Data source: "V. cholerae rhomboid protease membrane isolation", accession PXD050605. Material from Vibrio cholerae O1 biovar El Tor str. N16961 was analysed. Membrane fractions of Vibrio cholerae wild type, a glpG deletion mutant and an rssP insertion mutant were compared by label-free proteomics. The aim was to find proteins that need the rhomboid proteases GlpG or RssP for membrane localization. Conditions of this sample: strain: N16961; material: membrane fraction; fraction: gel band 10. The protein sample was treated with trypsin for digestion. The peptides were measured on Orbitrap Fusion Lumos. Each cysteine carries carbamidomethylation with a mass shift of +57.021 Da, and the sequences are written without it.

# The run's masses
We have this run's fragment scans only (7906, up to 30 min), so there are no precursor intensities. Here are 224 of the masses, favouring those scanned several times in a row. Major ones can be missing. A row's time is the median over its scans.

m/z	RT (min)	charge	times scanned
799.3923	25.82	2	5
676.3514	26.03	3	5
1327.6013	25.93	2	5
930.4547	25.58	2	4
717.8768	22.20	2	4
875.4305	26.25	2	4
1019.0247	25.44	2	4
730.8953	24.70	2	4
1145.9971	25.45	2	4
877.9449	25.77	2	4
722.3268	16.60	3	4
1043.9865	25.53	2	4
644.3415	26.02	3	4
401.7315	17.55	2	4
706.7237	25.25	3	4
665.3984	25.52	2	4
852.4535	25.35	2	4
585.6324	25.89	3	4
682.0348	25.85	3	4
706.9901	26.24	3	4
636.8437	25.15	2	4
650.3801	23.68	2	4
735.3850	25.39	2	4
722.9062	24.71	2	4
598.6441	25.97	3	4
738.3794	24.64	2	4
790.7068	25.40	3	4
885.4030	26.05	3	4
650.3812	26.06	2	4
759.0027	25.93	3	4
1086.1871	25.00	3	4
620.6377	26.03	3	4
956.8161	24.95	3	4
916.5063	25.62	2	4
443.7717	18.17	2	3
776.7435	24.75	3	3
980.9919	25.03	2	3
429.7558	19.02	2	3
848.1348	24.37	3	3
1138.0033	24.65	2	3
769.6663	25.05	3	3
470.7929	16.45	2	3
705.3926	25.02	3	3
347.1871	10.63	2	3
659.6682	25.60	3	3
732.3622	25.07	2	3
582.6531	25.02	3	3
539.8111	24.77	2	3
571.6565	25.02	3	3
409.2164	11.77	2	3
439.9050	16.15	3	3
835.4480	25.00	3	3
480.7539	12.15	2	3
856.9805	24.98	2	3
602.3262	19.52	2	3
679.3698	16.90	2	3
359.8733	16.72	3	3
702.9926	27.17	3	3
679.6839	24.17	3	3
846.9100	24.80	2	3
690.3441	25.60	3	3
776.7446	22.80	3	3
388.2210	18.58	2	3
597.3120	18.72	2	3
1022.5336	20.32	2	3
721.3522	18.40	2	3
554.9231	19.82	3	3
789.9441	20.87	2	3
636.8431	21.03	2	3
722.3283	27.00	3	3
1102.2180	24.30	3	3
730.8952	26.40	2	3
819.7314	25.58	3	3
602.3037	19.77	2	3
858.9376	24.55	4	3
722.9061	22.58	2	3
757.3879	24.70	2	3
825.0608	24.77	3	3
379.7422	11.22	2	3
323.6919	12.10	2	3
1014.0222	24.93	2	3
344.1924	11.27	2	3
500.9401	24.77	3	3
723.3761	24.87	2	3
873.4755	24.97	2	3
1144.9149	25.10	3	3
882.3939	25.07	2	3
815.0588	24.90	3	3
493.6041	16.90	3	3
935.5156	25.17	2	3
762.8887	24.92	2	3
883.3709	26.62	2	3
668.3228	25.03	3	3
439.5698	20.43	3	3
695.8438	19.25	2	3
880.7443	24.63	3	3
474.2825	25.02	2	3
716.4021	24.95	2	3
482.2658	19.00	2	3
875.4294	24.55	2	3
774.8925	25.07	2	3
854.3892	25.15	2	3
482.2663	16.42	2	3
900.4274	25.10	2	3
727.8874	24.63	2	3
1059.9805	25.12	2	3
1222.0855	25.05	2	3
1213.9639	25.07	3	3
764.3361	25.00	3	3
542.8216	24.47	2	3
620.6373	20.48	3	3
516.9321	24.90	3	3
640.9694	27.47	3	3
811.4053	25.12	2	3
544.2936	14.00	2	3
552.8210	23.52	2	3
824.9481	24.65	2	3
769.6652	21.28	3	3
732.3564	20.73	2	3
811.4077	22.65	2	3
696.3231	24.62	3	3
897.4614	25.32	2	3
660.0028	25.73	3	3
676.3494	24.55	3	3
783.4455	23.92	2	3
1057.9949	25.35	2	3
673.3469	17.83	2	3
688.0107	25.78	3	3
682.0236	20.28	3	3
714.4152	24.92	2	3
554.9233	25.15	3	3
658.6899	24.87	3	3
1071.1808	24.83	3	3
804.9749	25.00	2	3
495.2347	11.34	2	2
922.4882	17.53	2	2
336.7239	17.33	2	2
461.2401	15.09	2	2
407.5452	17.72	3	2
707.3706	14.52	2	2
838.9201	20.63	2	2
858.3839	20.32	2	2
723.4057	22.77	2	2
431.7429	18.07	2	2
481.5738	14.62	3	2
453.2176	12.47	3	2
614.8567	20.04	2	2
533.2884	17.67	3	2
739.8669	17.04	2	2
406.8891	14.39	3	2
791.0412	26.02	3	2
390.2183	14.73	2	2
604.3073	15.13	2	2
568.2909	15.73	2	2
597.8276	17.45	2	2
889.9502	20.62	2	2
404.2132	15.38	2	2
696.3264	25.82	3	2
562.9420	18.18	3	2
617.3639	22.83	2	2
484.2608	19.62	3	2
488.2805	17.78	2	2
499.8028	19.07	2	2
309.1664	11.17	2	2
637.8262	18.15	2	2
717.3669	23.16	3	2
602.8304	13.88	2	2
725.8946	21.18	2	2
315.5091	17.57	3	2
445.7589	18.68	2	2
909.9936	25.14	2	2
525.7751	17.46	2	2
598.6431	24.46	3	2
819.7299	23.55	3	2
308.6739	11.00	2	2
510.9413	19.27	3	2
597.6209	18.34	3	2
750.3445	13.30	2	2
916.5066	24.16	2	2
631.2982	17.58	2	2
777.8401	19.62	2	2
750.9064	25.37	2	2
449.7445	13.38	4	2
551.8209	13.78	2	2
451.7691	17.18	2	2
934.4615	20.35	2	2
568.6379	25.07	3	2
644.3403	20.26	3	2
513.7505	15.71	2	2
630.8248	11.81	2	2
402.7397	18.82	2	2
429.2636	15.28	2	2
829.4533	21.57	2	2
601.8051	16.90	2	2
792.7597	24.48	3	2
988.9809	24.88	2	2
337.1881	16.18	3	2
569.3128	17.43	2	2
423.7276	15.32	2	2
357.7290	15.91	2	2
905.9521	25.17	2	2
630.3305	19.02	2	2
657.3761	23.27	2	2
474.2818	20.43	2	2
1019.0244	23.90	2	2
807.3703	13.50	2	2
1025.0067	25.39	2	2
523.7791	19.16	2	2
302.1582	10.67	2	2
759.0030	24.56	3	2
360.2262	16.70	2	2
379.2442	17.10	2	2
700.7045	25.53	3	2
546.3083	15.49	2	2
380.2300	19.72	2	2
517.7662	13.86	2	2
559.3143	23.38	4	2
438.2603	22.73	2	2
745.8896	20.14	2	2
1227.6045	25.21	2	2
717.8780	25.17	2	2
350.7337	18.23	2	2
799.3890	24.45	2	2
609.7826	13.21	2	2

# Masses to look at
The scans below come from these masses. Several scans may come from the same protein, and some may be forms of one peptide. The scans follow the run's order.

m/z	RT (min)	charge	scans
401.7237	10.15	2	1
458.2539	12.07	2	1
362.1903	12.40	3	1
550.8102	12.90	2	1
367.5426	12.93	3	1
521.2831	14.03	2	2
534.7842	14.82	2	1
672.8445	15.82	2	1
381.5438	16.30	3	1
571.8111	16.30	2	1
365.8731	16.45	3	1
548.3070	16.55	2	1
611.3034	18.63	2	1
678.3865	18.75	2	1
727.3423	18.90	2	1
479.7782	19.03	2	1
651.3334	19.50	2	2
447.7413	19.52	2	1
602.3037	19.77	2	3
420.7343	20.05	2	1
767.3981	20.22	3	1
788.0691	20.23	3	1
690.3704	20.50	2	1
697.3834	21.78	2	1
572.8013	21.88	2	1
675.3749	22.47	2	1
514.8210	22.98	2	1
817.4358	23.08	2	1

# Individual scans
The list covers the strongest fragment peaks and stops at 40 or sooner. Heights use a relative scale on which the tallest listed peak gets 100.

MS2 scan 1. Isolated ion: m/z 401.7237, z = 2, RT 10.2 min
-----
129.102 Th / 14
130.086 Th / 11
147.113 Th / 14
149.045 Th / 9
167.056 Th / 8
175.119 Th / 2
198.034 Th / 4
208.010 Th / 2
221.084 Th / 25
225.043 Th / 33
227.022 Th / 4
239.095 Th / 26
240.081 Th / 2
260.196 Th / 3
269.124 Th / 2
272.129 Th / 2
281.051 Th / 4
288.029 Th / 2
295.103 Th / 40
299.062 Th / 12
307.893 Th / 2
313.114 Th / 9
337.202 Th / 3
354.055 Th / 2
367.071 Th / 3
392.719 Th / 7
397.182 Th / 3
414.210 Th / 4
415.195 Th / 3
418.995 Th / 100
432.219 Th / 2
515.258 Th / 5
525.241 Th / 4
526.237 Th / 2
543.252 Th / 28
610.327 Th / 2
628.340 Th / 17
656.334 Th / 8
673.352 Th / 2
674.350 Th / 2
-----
Peak identities: none
Likeliest peptide: unassigned

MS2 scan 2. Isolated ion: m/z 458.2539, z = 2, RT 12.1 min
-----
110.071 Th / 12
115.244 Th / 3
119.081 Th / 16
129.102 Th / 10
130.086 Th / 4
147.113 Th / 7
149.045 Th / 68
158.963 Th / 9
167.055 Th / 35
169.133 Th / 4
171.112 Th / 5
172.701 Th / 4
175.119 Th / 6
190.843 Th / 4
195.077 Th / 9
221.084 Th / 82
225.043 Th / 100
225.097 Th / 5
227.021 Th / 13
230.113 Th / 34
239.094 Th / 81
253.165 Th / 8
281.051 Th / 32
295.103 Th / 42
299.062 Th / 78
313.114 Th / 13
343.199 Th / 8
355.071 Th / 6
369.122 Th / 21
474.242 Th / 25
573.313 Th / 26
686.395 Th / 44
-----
Peak identities:
y(1) +R 175.119
y(4) +GQN 474.242
y(5) +V 573.313
y(6) +L 686.395
b(2) +TQ 230.113
b(3) +L 343.199
Likeliest peptide: TQLVGQNR, 99%
Source protein: Chemotaxis protein CheV (VC_2202, Q9KQ05)

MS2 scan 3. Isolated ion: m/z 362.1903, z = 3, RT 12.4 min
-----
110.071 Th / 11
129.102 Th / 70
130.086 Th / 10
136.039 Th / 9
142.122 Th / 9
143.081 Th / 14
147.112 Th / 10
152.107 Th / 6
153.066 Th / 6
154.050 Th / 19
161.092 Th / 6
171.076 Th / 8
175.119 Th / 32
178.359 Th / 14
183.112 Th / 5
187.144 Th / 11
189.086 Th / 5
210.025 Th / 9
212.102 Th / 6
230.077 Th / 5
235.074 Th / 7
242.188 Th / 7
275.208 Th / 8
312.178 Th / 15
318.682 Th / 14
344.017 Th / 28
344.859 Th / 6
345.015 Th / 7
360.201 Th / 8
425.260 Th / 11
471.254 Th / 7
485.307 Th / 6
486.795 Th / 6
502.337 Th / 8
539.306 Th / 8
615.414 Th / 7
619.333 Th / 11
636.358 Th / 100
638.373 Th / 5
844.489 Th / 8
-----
Peak identities:
y(1) +R 175.119
y(2) +H 312.178
y(3) +L 425.260
y(4) +N 539.306
y(5) +P 636.358
y(5) 2+ 318.682
y(5)-NH3 619.333
a(2) 187.144
Imm-H 110.071
Likeliest peptide: LTSM[Oxidation]PNLHR, 99%
Source protein: Chemotaxis protein CheV (VC_2202, Q9KQ05)

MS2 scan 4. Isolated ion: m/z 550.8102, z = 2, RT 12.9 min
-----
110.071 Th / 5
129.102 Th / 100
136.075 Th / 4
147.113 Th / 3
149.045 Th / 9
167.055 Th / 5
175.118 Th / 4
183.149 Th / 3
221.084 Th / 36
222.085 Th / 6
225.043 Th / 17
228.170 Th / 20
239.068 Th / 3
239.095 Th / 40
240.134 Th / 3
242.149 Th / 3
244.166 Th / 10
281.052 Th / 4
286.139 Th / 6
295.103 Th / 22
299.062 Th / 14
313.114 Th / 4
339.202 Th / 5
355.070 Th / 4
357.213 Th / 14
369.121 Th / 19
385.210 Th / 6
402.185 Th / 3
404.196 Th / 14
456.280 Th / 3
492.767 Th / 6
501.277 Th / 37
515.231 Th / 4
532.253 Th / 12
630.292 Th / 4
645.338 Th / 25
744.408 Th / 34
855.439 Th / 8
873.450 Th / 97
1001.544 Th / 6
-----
Peak identities:
y(1) +K 147.113
y(2) +P 244.166
y(3) +C 404.196
y(4) +Q 532.253
y(5) +L 645.338
y(6) +V 744.408
y(7) +E 873.450
y(8) +K 1001.544
y(8) 2+ 501.277
b(2) +VK 228.170
b(3) +E 357.213
b(4) +V 456.280
y(1)-H2O 129.102
y(4)-NH3 515.231
y(7)-H2O 855.439
y(8)-NH3 2+ 492.767
b(3)-H2O 339.202
LQ internal 242.149
Likeliest peptide: VKEVLQCPK, 99%
Source protein: Chemotaxis protein CheV (VC_2202, Q9KQ05)

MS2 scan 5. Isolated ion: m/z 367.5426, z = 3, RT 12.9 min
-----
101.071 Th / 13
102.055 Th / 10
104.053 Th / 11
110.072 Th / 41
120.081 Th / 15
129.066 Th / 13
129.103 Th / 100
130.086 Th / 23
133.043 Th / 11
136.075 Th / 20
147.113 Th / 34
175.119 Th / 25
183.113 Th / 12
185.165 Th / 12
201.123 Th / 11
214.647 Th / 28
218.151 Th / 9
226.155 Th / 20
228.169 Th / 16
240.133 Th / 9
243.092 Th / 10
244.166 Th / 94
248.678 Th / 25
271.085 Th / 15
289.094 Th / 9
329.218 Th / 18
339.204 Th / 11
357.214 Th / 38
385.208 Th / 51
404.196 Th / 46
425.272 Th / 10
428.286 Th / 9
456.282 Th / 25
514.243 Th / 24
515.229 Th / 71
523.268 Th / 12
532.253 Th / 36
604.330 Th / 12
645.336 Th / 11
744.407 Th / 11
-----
The same neutral mass as scan 4, at another charge and at about the same time. The peaks in common include scan 4's b(3), b(4), y(1), y(2), y(3), y(4), y(5) and y(6).
Peak identities:
y(1) +K 147.113
y(2) +P 244.166
y(3) +C 404.196
y(4) +Q 532.253
y(5) +L 645.336
y(6) +V 744.407
b(2) +VK 228.169
b(3) +E 357.214
b(4) +V 456.282
y(1)-H2O 129.103
y(1)-NH3 130.086
y(2)-H2O 226.155
y(4)-H2O 514.243
y(4)-NH3 515.229
b(3)-H2O 339.204
a(3) 329.218
a(4) 428.286
QC internal 289.094
Imm-Q 101.071
Imm-E 102.055
Imm-C(cam) 133.043
Likeliest peptide: VKEVLQCPK, 99%
Source protein: Chemotaxis protein CheV (VC_2202, Q9KQ05)

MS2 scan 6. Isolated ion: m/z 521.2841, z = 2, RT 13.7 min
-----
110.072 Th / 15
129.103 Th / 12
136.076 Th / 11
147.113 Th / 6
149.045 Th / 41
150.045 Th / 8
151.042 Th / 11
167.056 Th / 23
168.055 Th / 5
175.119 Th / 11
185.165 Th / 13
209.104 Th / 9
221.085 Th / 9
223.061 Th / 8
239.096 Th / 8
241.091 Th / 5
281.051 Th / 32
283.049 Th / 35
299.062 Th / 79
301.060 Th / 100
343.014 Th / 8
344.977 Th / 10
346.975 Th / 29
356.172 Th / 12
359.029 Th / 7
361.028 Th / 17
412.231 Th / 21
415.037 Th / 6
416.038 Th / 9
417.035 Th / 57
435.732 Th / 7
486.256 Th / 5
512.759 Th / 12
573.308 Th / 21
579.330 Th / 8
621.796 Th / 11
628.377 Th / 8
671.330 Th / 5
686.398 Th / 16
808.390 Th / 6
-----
Peak identities:
y(1) +R 175.119
y(5) 573.308
y(6) +L 686.398
y(7) 2+ +H 412.231
b(3) +FAH 356.172
Imm-H 110.072
Likeliest peptide: FAHLAQQAR, 90%
Source protein: DNA polymerase III, epsilon subunit, putative (VC_1290, Q9KSG6)

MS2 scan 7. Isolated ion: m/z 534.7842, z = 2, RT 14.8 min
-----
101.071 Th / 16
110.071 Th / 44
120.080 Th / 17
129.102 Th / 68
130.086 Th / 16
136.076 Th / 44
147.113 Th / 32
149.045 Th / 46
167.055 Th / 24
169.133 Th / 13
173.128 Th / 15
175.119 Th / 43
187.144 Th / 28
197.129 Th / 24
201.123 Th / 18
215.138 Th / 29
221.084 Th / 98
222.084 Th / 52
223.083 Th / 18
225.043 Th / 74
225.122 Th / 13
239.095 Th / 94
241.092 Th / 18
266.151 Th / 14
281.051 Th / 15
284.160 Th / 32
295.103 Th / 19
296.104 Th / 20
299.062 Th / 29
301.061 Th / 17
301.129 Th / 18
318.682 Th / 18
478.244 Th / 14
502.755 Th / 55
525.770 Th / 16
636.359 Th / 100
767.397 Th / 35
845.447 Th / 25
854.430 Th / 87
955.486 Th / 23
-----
Relative to scan 3, this peptide measures about 16.00 Da lighter. Shared peaks include scan 3's y(1), y(5) and y(5) 2+.
Peak identities:
y(1) +R 175.119
y(5) 636.359
y(5) 2+ 318.682
y(6) +M 767.397
y(7) +S 854.430
y(8) +T 955.486
y(8) 2+ 478.244
b(2) +LT 215.138
b(2)-H2O 197.129
b(3)-H2O 284.160
a(2) 187.144
Imm-H 110.071
Likeliest peptide: LTSMPNLHR, 99%
Source protein: Chemotaxis protein CheV (VC_2202, Q9KQ05)

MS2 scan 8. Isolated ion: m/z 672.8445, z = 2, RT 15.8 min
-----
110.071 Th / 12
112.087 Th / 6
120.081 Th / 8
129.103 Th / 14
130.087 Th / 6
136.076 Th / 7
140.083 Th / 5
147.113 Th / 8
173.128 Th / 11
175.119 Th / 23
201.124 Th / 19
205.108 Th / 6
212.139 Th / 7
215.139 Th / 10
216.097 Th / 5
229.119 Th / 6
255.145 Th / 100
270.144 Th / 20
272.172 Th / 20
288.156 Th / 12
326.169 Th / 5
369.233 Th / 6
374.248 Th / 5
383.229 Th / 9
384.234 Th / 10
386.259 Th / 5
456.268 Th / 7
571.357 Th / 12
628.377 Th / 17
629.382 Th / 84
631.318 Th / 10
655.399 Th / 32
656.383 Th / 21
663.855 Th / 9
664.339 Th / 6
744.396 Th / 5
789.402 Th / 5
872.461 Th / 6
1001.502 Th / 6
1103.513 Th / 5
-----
Peak identities:
y(1) +R 175.119
y(5) 631.318
y(6) +L 744.396
y(7) +Q 872.461
y(8) +E 1001.502
b(3)-H2O 326.169
a(2) 215.139
Imm-R-NH3 112.087
Likeliest peptide: ELTEQLAEQQR, 90%
Source protein: RelB protein (VC_A0349, Q9K3D4)

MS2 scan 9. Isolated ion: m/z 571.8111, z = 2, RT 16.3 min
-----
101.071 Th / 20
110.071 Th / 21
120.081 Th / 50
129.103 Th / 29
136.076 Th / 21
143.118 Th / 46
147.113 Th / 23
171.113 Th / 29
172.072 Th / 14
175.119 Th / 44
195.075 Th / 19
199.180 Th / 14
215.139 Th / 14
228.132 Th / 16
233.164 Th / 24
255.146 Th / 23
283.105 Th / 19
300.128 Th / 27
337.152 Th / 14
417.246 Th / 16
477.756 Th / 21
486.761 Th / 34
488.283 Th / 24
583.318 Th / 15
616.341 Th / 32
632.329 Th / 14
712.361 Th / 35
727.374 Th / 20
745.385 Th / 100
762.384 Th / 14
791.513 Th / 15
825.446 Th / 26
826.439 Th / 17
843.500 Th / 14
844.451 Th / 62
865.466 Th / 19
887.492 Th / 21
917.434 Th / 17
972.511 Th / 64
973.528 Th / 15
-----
Peak identities:
y(1) +K 147.113
y(5) 583.318
y(6) +E 712.361
y(7) +I 825.446
y(8) +F 972.511
y(8) 2+ 486.761
b(2) +AV 171.113
y(1)-H2O 129.103
y(8)-H2O 2+ 477.756
a(2) 143.118
Imm-H 110.071
Imm-F 120.081
Likeliest peptide: AVFIEHDIAK, 99%
Source protein: RelB protein (VC_A0349, Q9K3D4)

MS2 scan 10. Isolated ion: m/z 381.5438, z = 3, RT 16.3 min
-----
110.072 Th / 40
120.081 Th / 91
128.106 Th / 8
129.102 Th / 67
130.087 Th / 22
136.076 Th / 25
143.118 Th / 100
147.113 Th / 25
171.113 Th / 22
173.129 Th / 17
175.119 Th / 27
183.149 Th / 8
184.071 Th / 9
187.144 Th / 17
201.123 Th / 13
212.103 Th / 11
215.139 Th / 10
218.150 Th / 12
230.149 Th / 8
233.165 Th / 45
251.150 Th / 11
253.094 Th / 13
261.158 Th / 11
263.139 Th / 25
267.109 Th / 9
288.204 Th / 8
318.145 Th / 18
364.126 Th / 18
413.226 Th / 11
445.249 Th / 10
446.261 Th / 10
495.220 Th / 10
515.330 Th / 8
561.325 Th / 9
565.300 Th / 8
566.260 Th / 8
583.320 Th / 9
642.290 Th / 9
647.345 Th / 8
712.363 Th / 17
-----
Same neutral mass as scan 9, at another charge and at about the same time. The peaks in common include that scan's b(2), y(1), y(5) and y(6).
Peak identities:
y(1) +K 147.113
y(2) +A 218.150
y(4) +DI 446.261
y(5) +H 583.320
y(6) +E 712.363
y(7) 2+ +I 413.226
b(2) +AV 171.113
y(1)-H2O 129.102
y(1)-NH3 130.087
y(2)-NH3 201.123
a(2) 143.118
FI-CO internal 233.165
HD internal 253.094
FI internal 261.158
EH internal 267.109
IEHD internal 495.220
Imm-H 110.072
Imm-F 120.081
Likeliest peptide: AVFIEHDIAK, 99%
Source protein: RelB protein (VC_A0349, Q9K3D4)

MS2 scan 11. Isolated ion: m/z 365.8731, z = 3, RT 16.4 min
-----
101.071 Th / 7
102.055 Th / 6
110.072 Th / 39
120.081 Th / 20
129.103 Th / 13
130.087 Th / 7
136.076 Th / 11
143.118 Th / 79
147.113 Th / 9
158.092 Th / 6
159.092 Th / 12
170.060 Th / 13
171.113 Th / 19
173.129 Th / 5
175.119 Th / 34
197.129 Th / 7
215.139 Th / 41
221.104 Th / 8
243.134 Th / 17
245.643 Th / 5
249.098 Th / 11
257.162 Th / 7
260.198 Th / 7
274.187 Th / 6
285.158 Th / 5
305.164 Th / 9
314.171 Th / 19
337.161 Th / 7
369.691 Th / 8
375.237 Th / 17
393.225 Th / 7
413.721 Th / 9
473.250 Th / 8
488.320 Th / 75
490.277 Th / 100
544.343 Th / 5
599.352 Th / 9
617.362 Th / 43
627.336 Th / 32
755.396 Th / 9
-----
Peak identities:
y(1) +R 175.119
y(3) +AF 393.225
y(4) +P 490.277
y(4) 2+ 245.643
y(5) +H 627.336
y(5) 2+ 314.171
y(6) +Q 755.396
y(7) 2+ +A 413.721
b(2) +GL 171.113
y(1)-NH3 158.092
y(2)-NH3 305.164
y(4)-NH3 473.250
y(6)-NH3 2+ 369.691
a(2) 143.118
AQH internal 337.161
Imm-Q 101.071
Imm-H 110.072
Imm-F 120.081
Likeliest peptide: GLVAQHPAFR, 99%
Source protein: Methyltransferase, putative (VC_A0832, Q9KLB4)

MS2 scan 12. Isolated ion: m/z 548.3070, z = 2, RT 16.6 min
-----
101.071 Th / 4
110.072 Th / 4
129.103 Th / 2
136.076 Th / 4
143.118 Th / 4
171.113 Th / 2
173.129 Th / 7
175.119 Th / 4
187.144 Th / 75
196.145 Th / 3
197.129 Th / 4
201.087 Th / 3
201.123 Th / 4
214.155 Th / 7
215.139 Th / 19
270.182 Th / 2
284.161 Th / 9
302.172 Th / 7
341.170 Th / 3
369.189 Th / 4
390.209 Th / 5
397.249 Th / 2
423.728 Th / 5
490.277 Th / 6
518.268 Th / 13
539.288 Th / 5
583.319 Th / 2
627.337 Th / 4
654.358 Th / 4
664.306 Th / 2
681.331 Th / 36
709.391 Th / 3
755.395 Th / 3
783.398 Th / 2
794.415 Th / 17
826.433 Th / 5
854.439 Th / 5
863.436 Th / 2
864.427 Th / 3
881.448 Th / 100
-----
Same neutral mass as scan 11, in a different charge state and at about the same time. Recurring here: scan 11's b(2), y(1), y(4), y(5) and y(6).
Peak identities:
y(1) +R 175.119
y(4) +PAF 490.277
y(5) +H 627.337
y(6) +Q 755.395
y(7) +A 826.433
b(2) +GL 171.113
b(3) +V 270.182
a(2) 143.118
Imm-Q 101.071
Imm-H 110.072
Likeliest peptide: GLVAQHPAFR, 90%
Source protein: Methyltransferase, putative (VC_A0832, Q9KLB4)
Likely also present: TLSLYQNTR (2+), giving b(2) 215.139, b(3) 302.172, y(3) 390.209, y(4) 518.268, y(5) 681.331, y(6) 794.415, y(7) 881.448

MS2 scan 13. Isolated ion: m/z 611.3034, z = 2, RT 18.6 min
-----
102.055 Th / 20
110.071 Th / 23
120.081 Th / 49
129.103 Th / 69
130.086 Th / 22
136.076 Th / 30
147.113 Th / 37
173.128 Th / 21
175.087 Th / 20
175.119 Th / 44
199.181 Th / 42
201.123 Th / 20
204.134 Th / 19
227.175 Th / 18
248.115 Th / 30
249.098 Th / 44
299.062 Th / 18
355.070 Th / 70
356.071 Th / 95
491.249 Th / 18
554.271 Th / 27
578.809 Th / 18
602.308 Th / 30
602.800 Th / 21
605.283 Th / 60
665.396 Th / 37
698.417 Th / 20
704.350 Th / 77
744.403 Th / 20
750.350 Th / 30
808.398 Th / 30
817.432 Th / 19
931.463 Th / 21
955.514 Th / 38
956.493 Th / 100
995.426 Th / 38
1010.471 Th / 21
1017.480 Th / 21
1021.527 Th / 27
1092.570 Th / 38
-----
Peak identities:
y(1) +K 147.113
y(7) 750.350
y(9) +NM 995.426
b(2) +LL 227.175
y(1)-H2O 129.103
y(1)-NH3 130.086
y(2)-NH3 201.123
a(2) 199.181
parent-H2O 2+ 602.308
parent-NH3 2+ 602.800
Imm-E 102.055
Likeliest peptide: LLNMMENSAAK, 90%
Source protein: 16 kDa heat shock protein A (VC_0018, Q9KVX0)

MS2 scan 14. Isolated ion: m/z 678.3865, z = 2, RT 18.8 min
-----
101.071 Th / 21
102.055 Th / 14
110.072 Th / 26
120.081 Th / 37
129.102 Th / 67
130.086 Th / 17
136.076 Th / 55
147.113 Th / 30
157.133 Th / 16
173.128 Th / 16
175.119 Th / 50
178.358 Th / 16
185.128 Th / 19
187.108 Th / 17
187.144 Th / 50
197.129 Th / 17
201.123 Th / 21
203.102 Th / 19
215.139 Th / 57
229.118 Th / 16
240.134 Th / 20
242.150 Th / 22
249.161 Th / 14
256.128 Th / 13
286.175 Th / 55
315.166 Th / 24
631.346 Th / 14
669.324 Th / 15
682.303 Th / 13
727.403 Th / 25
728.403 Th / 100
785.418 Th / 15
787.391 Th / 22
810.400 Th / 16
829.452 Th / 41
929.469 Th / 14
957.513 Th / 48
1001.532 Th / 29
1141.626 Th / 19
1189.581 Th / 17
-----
Peak identities:
y(1) +R 175.119
y(7) 631.346
y(8) +P 728.403
y(9) +T 829.452
y(10) +Q 957.513
y(12) +AI 1141.626
b(2) +TI 215.139
b(3) +A 286.175
b(2)-H2O 197.129
a(2) 187.144
IA-CO internal 157.133
IA internal 185.128
IQ internal 242.150
TPG internal 256.128
Imm-Q 101.071
Likeliest peptide: TIAIQTPGASGALR, 99%
Source protein: Amino acid biosynthesis aminotransferase (VC_A0513, Q9KM75)

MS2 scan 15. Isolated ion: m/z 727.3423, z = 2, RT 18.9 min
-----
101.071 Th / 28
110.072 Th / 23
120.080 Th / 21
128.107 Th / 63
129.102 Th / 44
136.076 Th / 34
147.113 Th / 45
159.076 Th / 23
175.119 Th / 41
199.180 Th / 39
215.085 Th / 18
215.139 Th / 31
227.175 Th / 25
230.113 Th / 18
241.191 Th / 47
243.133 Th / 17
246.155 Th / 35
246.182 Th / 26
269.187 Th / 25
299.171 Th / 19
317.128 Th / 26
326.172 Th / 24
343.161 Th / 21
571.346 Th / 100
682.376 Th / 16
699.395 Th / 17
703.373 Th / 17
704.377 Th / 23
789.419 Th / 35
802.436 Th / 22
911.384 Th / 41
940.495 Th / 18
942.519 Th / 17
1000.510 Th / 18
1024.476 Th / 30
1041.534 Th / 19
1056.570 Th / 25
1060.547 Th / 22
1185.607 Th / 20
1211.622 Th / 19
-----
Peak identities:
y(1) +K 147.113
y(1)-H2O 129.102
b(2)-H2O 215.085
Likeliest peptide: MTVCNM[Oxidation]AIELGAK, 60% / MGQLIANDADSYR, 15%
Another sequence also explains some of the peaks.
Source protein: 3-isopropylmalate dehydratase large subunit (leuC, Q9KP81), if the peptide is right

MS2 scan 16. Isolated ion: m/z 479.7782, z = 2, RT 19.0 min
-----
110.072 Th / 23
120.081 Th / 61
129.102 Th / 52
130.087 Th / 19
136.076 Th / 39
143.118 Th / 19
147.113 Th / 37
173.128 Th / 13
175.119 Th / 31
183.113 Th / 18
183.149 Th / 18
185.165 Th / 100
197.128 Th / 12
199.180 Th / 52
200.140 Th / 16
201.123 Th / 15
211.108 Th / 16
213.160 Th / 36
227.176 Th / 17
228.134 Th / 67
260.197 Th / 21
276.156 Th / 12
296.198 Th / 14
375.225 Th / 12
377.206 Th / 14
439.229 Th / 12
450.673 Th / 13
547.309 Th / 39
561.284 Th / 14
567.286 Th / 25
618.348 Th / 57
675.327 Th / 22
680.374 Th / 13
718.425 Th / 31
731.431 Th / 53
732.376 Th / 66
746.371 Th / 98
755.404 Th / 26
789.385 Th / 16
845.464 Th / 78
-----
Peak identities:
y(1) +K 147.113
y(2) +E 276.156
y(3) +T 377.206
y(5) +GL 547.309
y(6) +A 618.348
y(7) +I 731.431
b(2) +IN 228.134
y(1)-H2O 129.102
y(1)-NH3 130.087
b(2)-NH3 211.108
a(2) 200.140
Likeliest peptide: INIAGLTEK, 90%
Source protein: Amino acid biosynthesis aminotransferase (VC_A0513, Q9KM75)

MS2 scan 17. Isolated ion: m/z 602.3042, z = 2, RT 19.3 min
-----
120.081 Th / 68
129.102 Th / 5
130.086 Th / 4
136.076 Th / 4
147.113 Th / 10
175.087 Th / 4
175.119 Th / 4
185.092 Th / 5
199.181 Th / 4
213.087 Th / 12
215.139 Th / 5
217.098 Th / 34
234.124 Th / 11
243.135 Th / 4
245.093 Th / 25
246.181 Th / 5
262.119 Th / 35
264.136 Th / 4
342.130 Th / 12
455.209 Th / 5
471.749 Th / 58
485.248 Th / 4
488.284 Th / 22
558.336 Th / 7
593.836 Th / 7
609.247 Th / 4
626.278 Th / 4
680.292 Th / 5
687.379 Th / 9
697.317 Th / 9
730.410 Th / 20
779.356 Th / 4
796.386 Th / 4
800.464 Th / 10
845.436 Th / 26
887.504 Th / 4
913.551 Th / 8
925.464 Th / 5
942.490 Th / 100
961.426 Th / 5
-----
Peak identities:
y(1) +K 147.113
y(2) +V 246.181
y(5) +GNA 488.284
y(7) +EL 730.410
y(8) +D 845.436
y(9) +P 942.490
y(9) 2+ 471.749
b(2) +FN 262.119
y(1)-H2O 129.102
y(1)-NH3 130.086
y(9)-NH3 925.464
b(2)-NH3 245.093
a(2) 234.124
PD-CO internal 185.092
PD internal 213.087
EL-CO internal 215.139
EL internal 243.135
PDE internal 342.130
PDELGN internal 626.278
Imm-F 120.081
Likeliest peptide: FNPDELGNAVK, 99%
Source protein: Chemotaxis protein CheV (VC_2202, Q9KQ05)

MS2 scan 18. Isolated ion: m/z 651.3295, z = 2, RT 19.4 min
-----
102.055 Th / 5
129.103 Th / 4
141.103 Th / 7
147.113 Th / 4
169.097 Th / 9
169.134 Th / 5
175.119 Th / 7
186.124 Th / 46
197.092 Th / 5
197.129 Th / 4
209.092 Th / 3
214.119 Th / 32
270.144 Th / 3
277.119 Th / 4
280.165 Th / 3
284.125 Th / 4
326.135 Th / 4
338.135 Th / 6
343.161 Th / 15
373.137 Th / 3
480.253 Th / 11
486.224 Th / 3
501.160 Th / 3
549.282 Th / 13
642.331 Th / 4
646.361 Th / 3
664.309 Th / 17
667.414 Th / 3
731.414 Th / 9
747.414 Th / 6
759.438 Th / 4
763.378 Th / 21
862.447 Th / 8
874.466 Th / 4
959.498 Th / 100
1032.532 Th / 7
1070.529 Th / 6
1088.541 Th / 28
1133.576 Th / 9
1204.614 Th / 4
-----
Peak identities:
y(1) +R 175.119
y(4) +CLT 549.282
y(5) +D 664.309
y(6) +V 763.378
y(7) +V 862.447
y(8) +P 959.498
y(8) 2+ 480.253
y(9) +E 1088.541
b(2) +NV 214.119
b(3) +E 343.161
y(9)-H2O 1070.529
b(2)-NH3 197.092
b(3)-NH3 326.135
a(2) 186.124
PV-CO internal 169.134
PV internal 197.129
Imm-E 102.055
Likeliest peptide: NVEPVVDCLTR, 99%
Source protein: Methyltransferase, putative (VC_A0832, Q9KLB4)

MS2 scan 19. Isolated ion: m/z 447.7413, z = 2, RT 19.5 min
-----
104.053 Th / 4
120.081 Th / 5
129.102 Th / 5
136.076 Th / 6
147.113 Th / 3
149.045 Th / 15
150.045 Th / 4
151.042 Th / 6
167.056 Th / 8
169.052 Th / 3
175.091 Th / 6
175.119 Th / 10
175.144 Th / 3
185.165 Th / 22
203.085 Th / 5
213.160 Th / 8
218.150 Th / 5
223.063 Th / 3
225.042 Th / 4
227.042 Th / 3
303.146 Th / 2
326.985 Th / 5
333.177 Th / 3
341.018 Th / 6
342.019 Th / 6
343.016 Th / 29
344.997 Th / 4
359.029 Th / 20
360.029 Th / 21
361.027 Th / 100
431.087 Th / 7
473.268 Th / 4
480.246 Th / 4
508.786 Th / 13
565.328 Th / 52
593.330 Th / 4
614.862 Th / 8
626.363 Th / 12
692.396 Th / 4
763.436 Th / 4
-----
Peak identities:
y(1) +K 147.113
y(2) +A 218.150
y(3) +D 333.177
y(4) +F 480.246
y(5) +I 593.330
y(6) +V 692.396
y(7) +A 763.436
b(2) +MA 203.085
y(1)-H2O 129.102
a(2) 175.091
Imm-M 104.053
Imm-F 120.081
Likeliest peptide: MAVIFDAK, 90%
Source protein: DNA polymerase I (polA, Q9KVN3)

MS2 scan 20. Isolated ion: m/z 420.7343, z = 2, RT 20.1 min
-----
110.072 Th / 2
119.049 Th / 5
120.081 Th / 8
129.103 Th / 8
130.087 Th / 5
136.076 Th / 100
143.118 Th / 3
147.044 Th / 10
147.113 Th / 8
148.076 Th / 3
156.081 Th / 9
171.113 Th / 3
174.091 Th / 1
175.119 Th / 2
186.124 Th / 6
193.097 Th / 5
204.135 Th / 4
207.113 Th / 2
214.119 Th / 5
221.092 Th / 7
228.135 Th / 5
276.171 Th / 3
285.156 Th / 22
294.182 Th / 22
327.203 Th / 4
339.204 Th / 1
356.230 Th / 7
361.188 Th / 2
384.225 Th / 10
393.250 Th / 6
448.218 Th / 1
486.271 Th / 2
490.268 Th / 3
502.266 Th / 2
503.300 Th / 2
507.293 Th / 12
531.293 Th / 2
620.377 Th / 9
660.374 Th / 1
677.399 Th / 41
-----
Peak identities:
y(1) +K 147.113
y(2) +F 294.182
y(3) +V 393.250
y(4) +N 507.293
y(5) +I 620.377
y(6) +G 677.399
y(6) 2+ 339.204
b(2) +YG 221.092
b(4) +IN 448.218
y(1)-H2O 129.103
y(1)-NH3 130.087
y(2)-H2O 276.171
y(4)-NH3 490.268
y(6)-NH3 660.374
a(2) 193.097
GI-CO internal 143.118
GI internal 171.113
NV-CO internal 186.124
NV internal 214.119
IN internal 228.135
GIN internal 285.156
INV internal 327.203
NVF internal 361.188
GINV internal 384.225
Imm-F 120.081
Imm-Y 136.076
Likeliest peptide: YGINVFK, 99%
Source protein: Chemotaxis protein CheV (VC_2202, Q9KQ05)

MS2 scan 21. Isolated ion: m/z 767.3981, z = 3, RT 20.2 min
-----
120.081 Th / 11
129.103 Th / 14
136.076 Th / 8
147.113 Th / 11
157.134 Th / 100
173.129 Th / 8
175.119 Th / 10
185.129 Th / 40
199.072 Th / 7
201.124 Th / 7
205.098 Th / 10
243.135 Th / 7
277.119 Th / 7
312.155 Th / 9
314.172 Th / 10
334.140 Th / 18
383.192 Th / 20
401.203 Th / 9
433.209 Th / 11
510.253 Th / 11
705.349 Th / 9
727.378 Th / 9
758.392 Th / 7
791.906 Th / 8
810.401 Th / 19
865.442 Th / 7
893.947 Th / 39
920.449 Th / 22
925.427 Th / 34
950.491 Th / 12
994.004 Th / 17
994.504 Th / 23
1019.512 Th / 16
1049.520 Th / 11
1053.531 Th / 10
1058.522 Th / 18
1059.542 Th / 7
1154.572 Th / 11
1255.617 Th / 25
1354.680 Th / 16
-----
Peak identities:
y(1) +K 147.113
y(4) +AYE 510.253
y(7) +GKD 810.401
y(8) +D 925.427
y(9) +K 1053.531
y(10) +T 1154.572
y(11) +T 1255.617
y(12) +V 1354.680
y(13) 2+ +V 727.378
y(14) 2+ +E 791.906
y(15) 2+ +F 865.442
y(16) 2+ +G 893.947
y(17) 2+ +I 950.491
y(18) 2+ +S 994.004
y(19) 2+ +E 1058.522
b(2) +AI 185.129
b(3) +E 314.172
b(4) +S 401.203
y(1)-H2O 129.103
y(19)-H2O 2+ 1049.520
b(4)-H2O 383.192
a(2) 157.134
SI-CO internal 173.129
SI internal 201.124
GF internal 205.098
IE internal 243.135
FE internal 277.119
GFE internal 334.140
GFEV internal 433.209
Imm-F 120.081
Imm-Y 136.076
y(18) 2+ M+1 994.504
Likeliest peptide: AIESIGFEVVTTKDGKDAYEK, 90%
Source protein: Chemotaxis protein CheV (VC_2202, Q9KQ05)

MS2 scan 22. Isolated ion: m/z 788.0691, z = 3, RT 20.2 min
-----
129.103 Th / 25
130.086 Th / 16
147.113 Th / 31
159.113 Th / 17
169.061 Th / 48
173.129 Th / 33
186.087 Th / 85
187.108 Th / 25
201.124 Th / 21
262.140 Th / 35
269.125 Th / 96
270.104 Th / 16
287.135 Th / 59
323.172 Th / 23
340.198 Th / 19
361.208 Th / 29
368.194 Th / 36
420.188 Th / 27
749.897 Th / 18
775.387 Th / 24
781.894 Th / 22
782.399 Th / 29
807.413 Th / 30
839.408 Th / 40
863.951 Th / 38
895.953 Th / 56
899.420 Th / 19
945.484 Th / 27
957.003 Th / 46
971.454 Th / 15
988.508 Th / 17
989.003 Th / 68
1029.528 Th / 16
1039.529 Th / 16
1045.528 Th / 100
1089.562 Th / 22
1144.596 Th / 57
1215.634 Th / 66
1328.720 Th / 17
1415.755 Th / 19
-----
Peak identities:
y(1) +K 147.113
y(2) +D 262.140
y(3) +V 361.208
y(7) 775.387
y(9) +GR 988.508
y(10) +G 1045.528
y(11) +V 1144.596
y(12) +A 1215.634
y(13) +L 1328.720
y(14) +S 1415.755
y(15) 2+ +M[Oxidation] 781.894
y(16) 2+ +D 839.408
y(17) 2+ +I 895.953
y(18) 2+ +V 945.484
y(19) 2+ +S 989.003
b(2) +GQ 186.087
b(3) +T 287.135
y(1)-H2O 129.103
y(1)-NH3 130.086
y(15)-CH4SO 2+ 749.897
y(16)-CH4SO 2+ 807.413
y(17)-CH4SO 2+ 863.951
y(19)-CH4SO 2+ 957.003
y(20)-H2O 2+ 1029.528
b(2)-NH3 169.061
b(3)-H2O 269.125
b(4)-H2O 368.194
parent-NH3 3+ 782.399
VS-CO internal 159.113
TV-CO internal 173.129
VS internal 187.108
TV internal 201.124
Likeliest peptide: GQTVSVIDM[Oxidation]SLAVGGRPTTDVDK, 99%
Source protein: Chemotaxis protein CheV (VC_2202, Q9KQ05)

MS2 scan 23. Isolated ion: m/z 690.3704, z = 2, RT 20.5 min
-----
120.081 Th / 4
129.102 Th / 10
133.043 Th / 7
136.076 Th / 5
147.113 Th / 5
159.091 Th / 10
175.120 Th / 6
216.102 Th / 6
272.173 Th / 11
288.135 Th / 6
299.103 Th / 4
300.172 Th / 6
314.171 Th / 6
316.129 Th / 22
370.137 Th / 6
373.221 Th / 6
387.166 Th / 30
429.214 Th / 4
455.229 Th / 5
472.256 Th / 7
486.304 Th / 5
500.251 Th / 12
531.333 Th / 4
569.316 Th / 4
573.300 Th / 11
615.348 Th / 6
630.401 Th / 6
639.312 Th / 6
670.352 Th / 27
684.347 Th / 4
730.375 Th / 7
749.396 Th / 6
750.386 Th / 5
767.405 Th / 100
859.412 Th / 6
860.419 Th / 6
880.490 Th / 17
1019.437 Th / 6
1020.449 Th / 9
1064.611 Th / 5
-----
Peak identities:
y(1) +K 147.113
y(6) 573.300
y(7) +P 670.352
y(8) +P 767.405
y(9) +L 880.490
y(11) +AI 1064.611
b(2) +WE 316.129
b(3) +A 387.166
b(4) +I 500.251
y(1)-H2O 129.102
y(8)-H2O 749.396
y(8)-NH3 750.386
a(2) 288.135
a(4) 472.256
EAI internal 314.171
Imm-W 159.091
Likeliest peptide: WEAILPPPNGTGK, 99%
Source protein: Chemotaxis protein CheV (VC_2202, Q9KQ05)
Likely also present: KAFLAVCQECEDELTPR (3+), giving y(1) 175.120, y(2) 272.173, y(3) 373.221, y(4) 486.304, b(5) 531.333, y(5) 615.348, b(6) 630.401, y(6) 730.375, y(7) 859.412

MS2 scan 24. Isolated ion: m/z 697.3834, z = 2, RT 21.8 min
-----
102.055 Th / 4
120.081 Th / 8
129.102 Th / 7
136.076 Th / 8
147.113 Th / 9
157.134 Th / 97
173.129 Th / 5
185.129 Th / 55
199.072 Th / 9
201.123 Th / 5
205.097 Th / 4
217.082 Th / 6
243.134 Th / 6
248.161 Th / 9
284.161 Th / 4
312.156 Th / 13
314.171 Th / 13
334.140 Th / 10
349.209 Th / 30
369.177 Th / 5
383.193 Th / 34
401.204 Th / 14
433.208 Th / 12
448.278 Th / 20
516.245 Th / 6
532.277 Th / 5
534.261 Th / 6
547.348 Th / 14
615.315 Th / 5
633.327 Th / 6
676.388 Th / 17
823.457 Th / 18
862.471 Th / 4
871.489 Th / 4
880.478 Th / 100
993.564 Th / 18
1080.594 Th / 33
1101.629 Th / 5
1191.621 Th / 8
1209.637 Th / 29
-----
Against scan 21, this peptide measures about 906.42 Da lighter. The peaks in common include that scan's b(2), b(3), b(4) and y(1).
Peak identities:
y(1) +K 147.113
y(2) +T 248.161
y(3) +T 349.209
y(4) +V 448.278
y(5) +V 547.348
y(6) +E 676.388
y(7) +F 823.457
y(8) +G 880.478
y(9) +I 993.564
y(10) +S 1080.594
y(11) +E 1209.637
b(2) +AI 185.129
b(3) +E 314.171
b(4) +S 401.204
y(1)-H2O 129.102
y(8)-H2O 862.471
y(11)-H2O 1191.621
b(4)-H2O 383.193
a(2) 157.134
SI-CO internal 173.129
ES-H2O internal 199.072
SI internal 201.123
GF internal 205.097
ES internal 217.082
IE internal 243.134
GFE internal 334.140
GFEV internal 433.208
Imm-E 102.055
Imm-F 120.081
Likeliest peptide: AIESIGFEVVTTK, 99%
Source protein: Chemotaxis protein CheV (VC_2202, Q9KQ05)

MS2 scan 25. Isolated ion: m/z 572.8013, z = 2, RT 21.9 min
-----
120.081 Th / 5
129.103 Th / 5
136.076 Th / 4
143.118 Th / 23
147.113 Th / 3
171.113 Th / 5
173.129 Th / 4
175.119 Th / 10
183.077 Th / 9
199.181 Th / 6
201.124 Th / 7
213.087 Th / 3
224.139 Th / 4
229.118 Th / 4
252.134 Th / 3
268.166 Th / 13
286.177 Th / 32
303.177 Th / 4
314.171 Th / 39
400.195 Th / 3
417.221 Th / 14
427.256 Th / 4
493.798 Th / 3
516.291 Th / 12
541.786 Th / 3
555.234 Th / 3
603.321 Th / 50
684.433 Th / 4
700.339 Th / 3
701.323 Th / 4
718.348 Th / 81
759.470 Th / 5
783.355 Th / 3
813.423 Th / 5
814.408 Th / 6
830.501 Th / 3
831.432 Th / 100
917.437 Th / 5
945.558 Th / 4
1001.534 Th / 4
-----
Peak identities:
y(1) +R 175.119
y(2) +Q 303.177
y(3) +N 417.221
y(4) +V 516.291
y(5) +S 603.321
y(6) +D 718.348
y(7) +L 831.432
y(9) +GI 1001.534
b(3) +[Acetyl]-TGI 314.171
b(4) +L 427.256
y(3)-NH3 400.195
y(6)-H2O 700.339
y(6)-NH3 701.323
y(7)-H2O 813.423
y(7)-NH3 814.408
b(2)-H2O 183.077
a(3) 286.177
GI-CO internal 143.118
GI internal 171.113
LD-CO internal 201.124
LD internal 229.118
Likeliest peptide: [Acetyl]-TGILDSVNQR, 99%
Source protein: Chemotaxis protein CheV (VC_2202, Q9KQ05)

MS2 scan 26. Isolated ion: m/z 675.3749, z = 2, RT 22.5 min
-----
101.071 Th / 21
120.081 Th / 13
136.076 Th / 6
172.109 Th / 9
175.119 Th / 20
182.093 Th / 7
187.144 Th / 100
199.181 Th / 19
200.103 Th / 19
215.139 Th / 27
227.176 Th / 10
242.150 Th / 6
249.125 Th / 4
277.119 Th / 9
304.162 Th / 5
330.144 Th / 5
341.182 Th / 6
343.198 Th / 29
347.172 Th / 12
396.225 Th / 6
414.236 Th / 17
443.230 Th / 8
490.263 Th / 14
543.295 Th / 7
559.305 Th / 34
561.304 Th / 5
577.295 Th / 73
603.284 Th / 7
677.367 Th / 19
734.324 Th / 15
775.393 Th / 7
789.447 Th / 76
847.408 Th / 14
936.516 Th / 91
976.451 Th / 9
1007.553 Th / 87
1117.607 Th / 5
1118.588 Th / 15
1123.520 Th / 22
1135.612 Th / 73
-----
Peak identities:
y(1) +R 175.119
y(2) +E 304.162
y(4) +SV 490.263
y(5) +S 577.295
y(7) +LV 789.447
y(8) +F 936.516
y(9) +A 1007.553
y(10) +Q 1135.612
b(2) +TI 215.139
b(3) +Q 343.198
b(4) +A 414.236
b(5) +F 561.304
y(10)-H2O 1117.607
y(10)-NH3 1118.588
y(10)-H2O 2+ 559.305
b(4)-H2O 396.225
b(5)-H2O 543.295
a(2) 187.144
QA-CO internal 172.109
QA internal 200.103
IQ internal 242.150
QAF internal 347.172
Imm-Q 101.071
Imm-F 120.081
Likeliest peptide: TIQAFLVSSVER, 99%
Source protein: Chemotaxis protein CheV (VC_2202, Q9KQ05)

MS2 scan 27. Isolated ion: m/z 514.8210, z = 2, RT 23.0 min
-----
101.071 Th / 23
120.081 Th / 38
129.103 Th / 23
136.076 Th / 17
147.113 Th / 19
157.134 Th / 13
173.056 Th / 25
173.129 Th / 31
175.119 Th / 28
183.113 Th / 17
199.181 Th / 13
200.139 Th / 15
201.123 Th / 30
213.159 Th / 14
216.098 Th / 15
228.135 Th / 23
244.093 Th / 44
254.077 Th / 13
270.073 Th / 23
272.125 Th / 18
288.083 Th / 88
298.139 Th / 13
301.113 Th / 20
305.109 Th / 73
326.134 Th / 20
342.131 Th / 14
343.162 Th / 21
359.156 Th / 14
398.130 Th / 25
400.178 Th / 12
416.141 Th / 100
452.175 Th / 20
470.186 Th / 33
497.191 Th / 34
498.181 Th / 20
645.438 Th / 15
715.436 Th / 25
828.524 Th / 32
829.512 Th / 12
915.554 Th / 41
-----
Peak identities:
y(1) +K 147.113
y(6) 715.436
y(7) +L 828.524
y(8) +S 915.554
b(2) +LS 201.123
y(1)-H2O 129.103
b(2)-H2O 183.113
a(2) 173.129
Likeliest peptide: LSLDNLLLK, 99%
Source protein: DoxD-like family protein (VC_A1019, Q9KKT1)

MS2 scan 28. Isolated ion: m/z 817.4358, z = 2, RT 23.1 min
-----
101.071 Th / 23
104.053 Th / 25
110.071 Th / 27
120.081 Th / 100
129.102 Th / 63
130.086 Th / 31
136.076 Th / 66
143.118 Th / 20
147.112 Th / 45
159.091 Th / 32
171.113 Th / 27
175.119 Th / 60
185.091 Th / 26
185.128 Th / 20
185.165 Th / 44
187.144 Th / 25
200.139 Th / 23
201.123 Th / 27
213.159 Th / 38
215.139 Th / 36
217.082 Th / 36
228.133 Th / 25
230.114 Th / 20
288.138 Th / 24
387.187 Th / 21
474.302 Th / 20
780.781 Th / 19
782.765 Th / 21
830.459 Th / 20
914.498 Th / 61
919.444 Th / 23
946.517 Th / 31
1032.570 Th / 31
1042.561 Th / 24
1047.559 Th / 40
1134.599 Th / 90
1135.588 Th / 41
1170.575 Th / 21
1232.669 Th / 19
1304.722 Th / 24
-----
Peak identities:
y(1) +R 175.119
y(4) +SVL 474.302
y(8) 946.517
y(9) +T 1047.559
y(10) +S 1134.599
b(2) +SE 217.082
b(4) +IG 387.187
Likeliest peptide: SEIGLSTTEIESVLR, 99%
Source protein: Methyltransferase, putative (VC_A0832, Q9KLB4)

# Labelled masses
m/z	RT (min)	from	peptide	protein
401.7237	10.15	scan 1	unassigned	-
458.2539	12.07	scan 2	TQLVGQNR	Chemotaxis protein CheV (Q9KQ05)
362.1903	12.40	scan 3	LTSM[Oxidation]PNLHR	Chemotaxis protein CheV (Q9KQ05)
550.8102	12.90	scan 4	VKEVLQCPK	Chemotaxis protein CheV (Q9KQ05)
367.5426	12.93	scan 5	VKEVLQCPK	Chemotaxis protein CheV (Q9KQ05)
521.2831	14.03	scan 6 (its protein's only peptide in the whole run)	FAHLAQQAR	DNA polymerase III, epsilon subunit, putative (Q9KSG6) (rests on one peptide)
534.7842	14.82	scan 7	LTSMPNLHR	Chemotaxis protein CheV (Q9KQ05)
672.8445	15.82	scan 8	ELTEQLAEQQR	RelB protein (Q9K3D4)
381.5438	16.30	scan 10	AVFIEHDIAK	RelB protein (Q9K3D4)
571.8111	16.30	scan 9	AVFIEHDIAK	RelB protein (Q9K3D4)
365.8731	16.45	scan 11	GLVAQHPAFR	Methyltransferase, putative (Q9KLB4)
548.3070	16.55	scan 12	GLVAQHPAFR	Methyltransferase, putative (Q9KLB4)
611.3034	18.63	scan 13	LLNMMENSAAK	16 kDa heat shock protein A (Q9KVX0)
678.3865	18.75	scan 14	TIAIQTPGASGALR	Amino acid biosynthesis aminotransferase (Q9KM75)
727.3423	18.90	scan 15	MTVCNM[Oxidation]AIELGAK (uncertain)	leuC, if the peptide is right
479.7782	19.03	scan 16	INIAGLTEK	Amino acid biosynthesis aminotransferase (Q9KM75)
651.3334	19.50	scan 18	NVEPVVDCLTR	Methyltransferase, putative (Q9KLB4)
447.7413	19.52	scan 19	MAVIFDAK	polA
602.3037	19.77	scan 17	FNPDELGNAVK	Chemotaxis protein CheV (Q9KQ05)
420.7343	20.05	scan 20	YGINVFK	Chemotaxis protein CheV (Q9KQ05)
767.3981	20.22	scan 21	AIESIGFEVVTTKDGKDAYEK	Chemotaxis protein CheV (Q9KQ05)
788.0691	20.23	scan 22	GQTVSVIDM[Oxidation]SLAVGGRPTTDVDK	Chemotaxis protein CheV (Q9KQ05)
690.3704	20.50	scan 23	WEAILPPPNGTGK	Chemotaxis protein CheV (Q9KQ05)
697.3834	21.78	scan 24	AIESIGFEVVTTK	Chemotaxis protein CheV (Q9KQ05)
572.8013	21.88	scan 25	[Acetyl]-TGILDSVNQR	Chemotaxis protein CheV (Q9KQ05)
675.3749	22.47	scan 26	TIQAFLVSSVER	Chemotaxis protein CheV (Q9KQ05)
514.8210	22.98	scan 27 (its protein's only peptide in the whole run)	LSLDNLLLK	DoxD-like family protein (Q9KKT1) (rests on one peptide)
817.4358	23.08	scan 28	SEIGLSTTEIESVLR	Methyltransferase, putative (Q9KLB4)

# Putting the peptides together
- Scans 2, 3, 4, 5, 7, 17, 20, 21, 22, 23, 24, 25 and 26: 11 peptides of Chemotaxis protein CheV (VC_2202, Q9KQ05). These scans cover residues 2-19, 33-57, 67-89, 100-111, 117-129, 200-220 and 293-303 of its 308 residues.
- Scans 8, 9 and 10: 2 peptides of RelB protein (VC_A0349, Q9K3D4). These scans cover residues 62-72 and 97-106 of its 122 residues.
- Scans 11, 12, 18 and 28: 3 peptides of Methyltransferase, putative (VC_A0832, Q9KLB4). These scans cover residues 99-119 and 165-179 of its 210 residues.
- Scans 14 and 16: 2 peptides of Amino acid biosynthesis aminotransferase (VC_A0513, Q9KM75). These scans cover residues 103-116 and 383-391 of its 404 residues.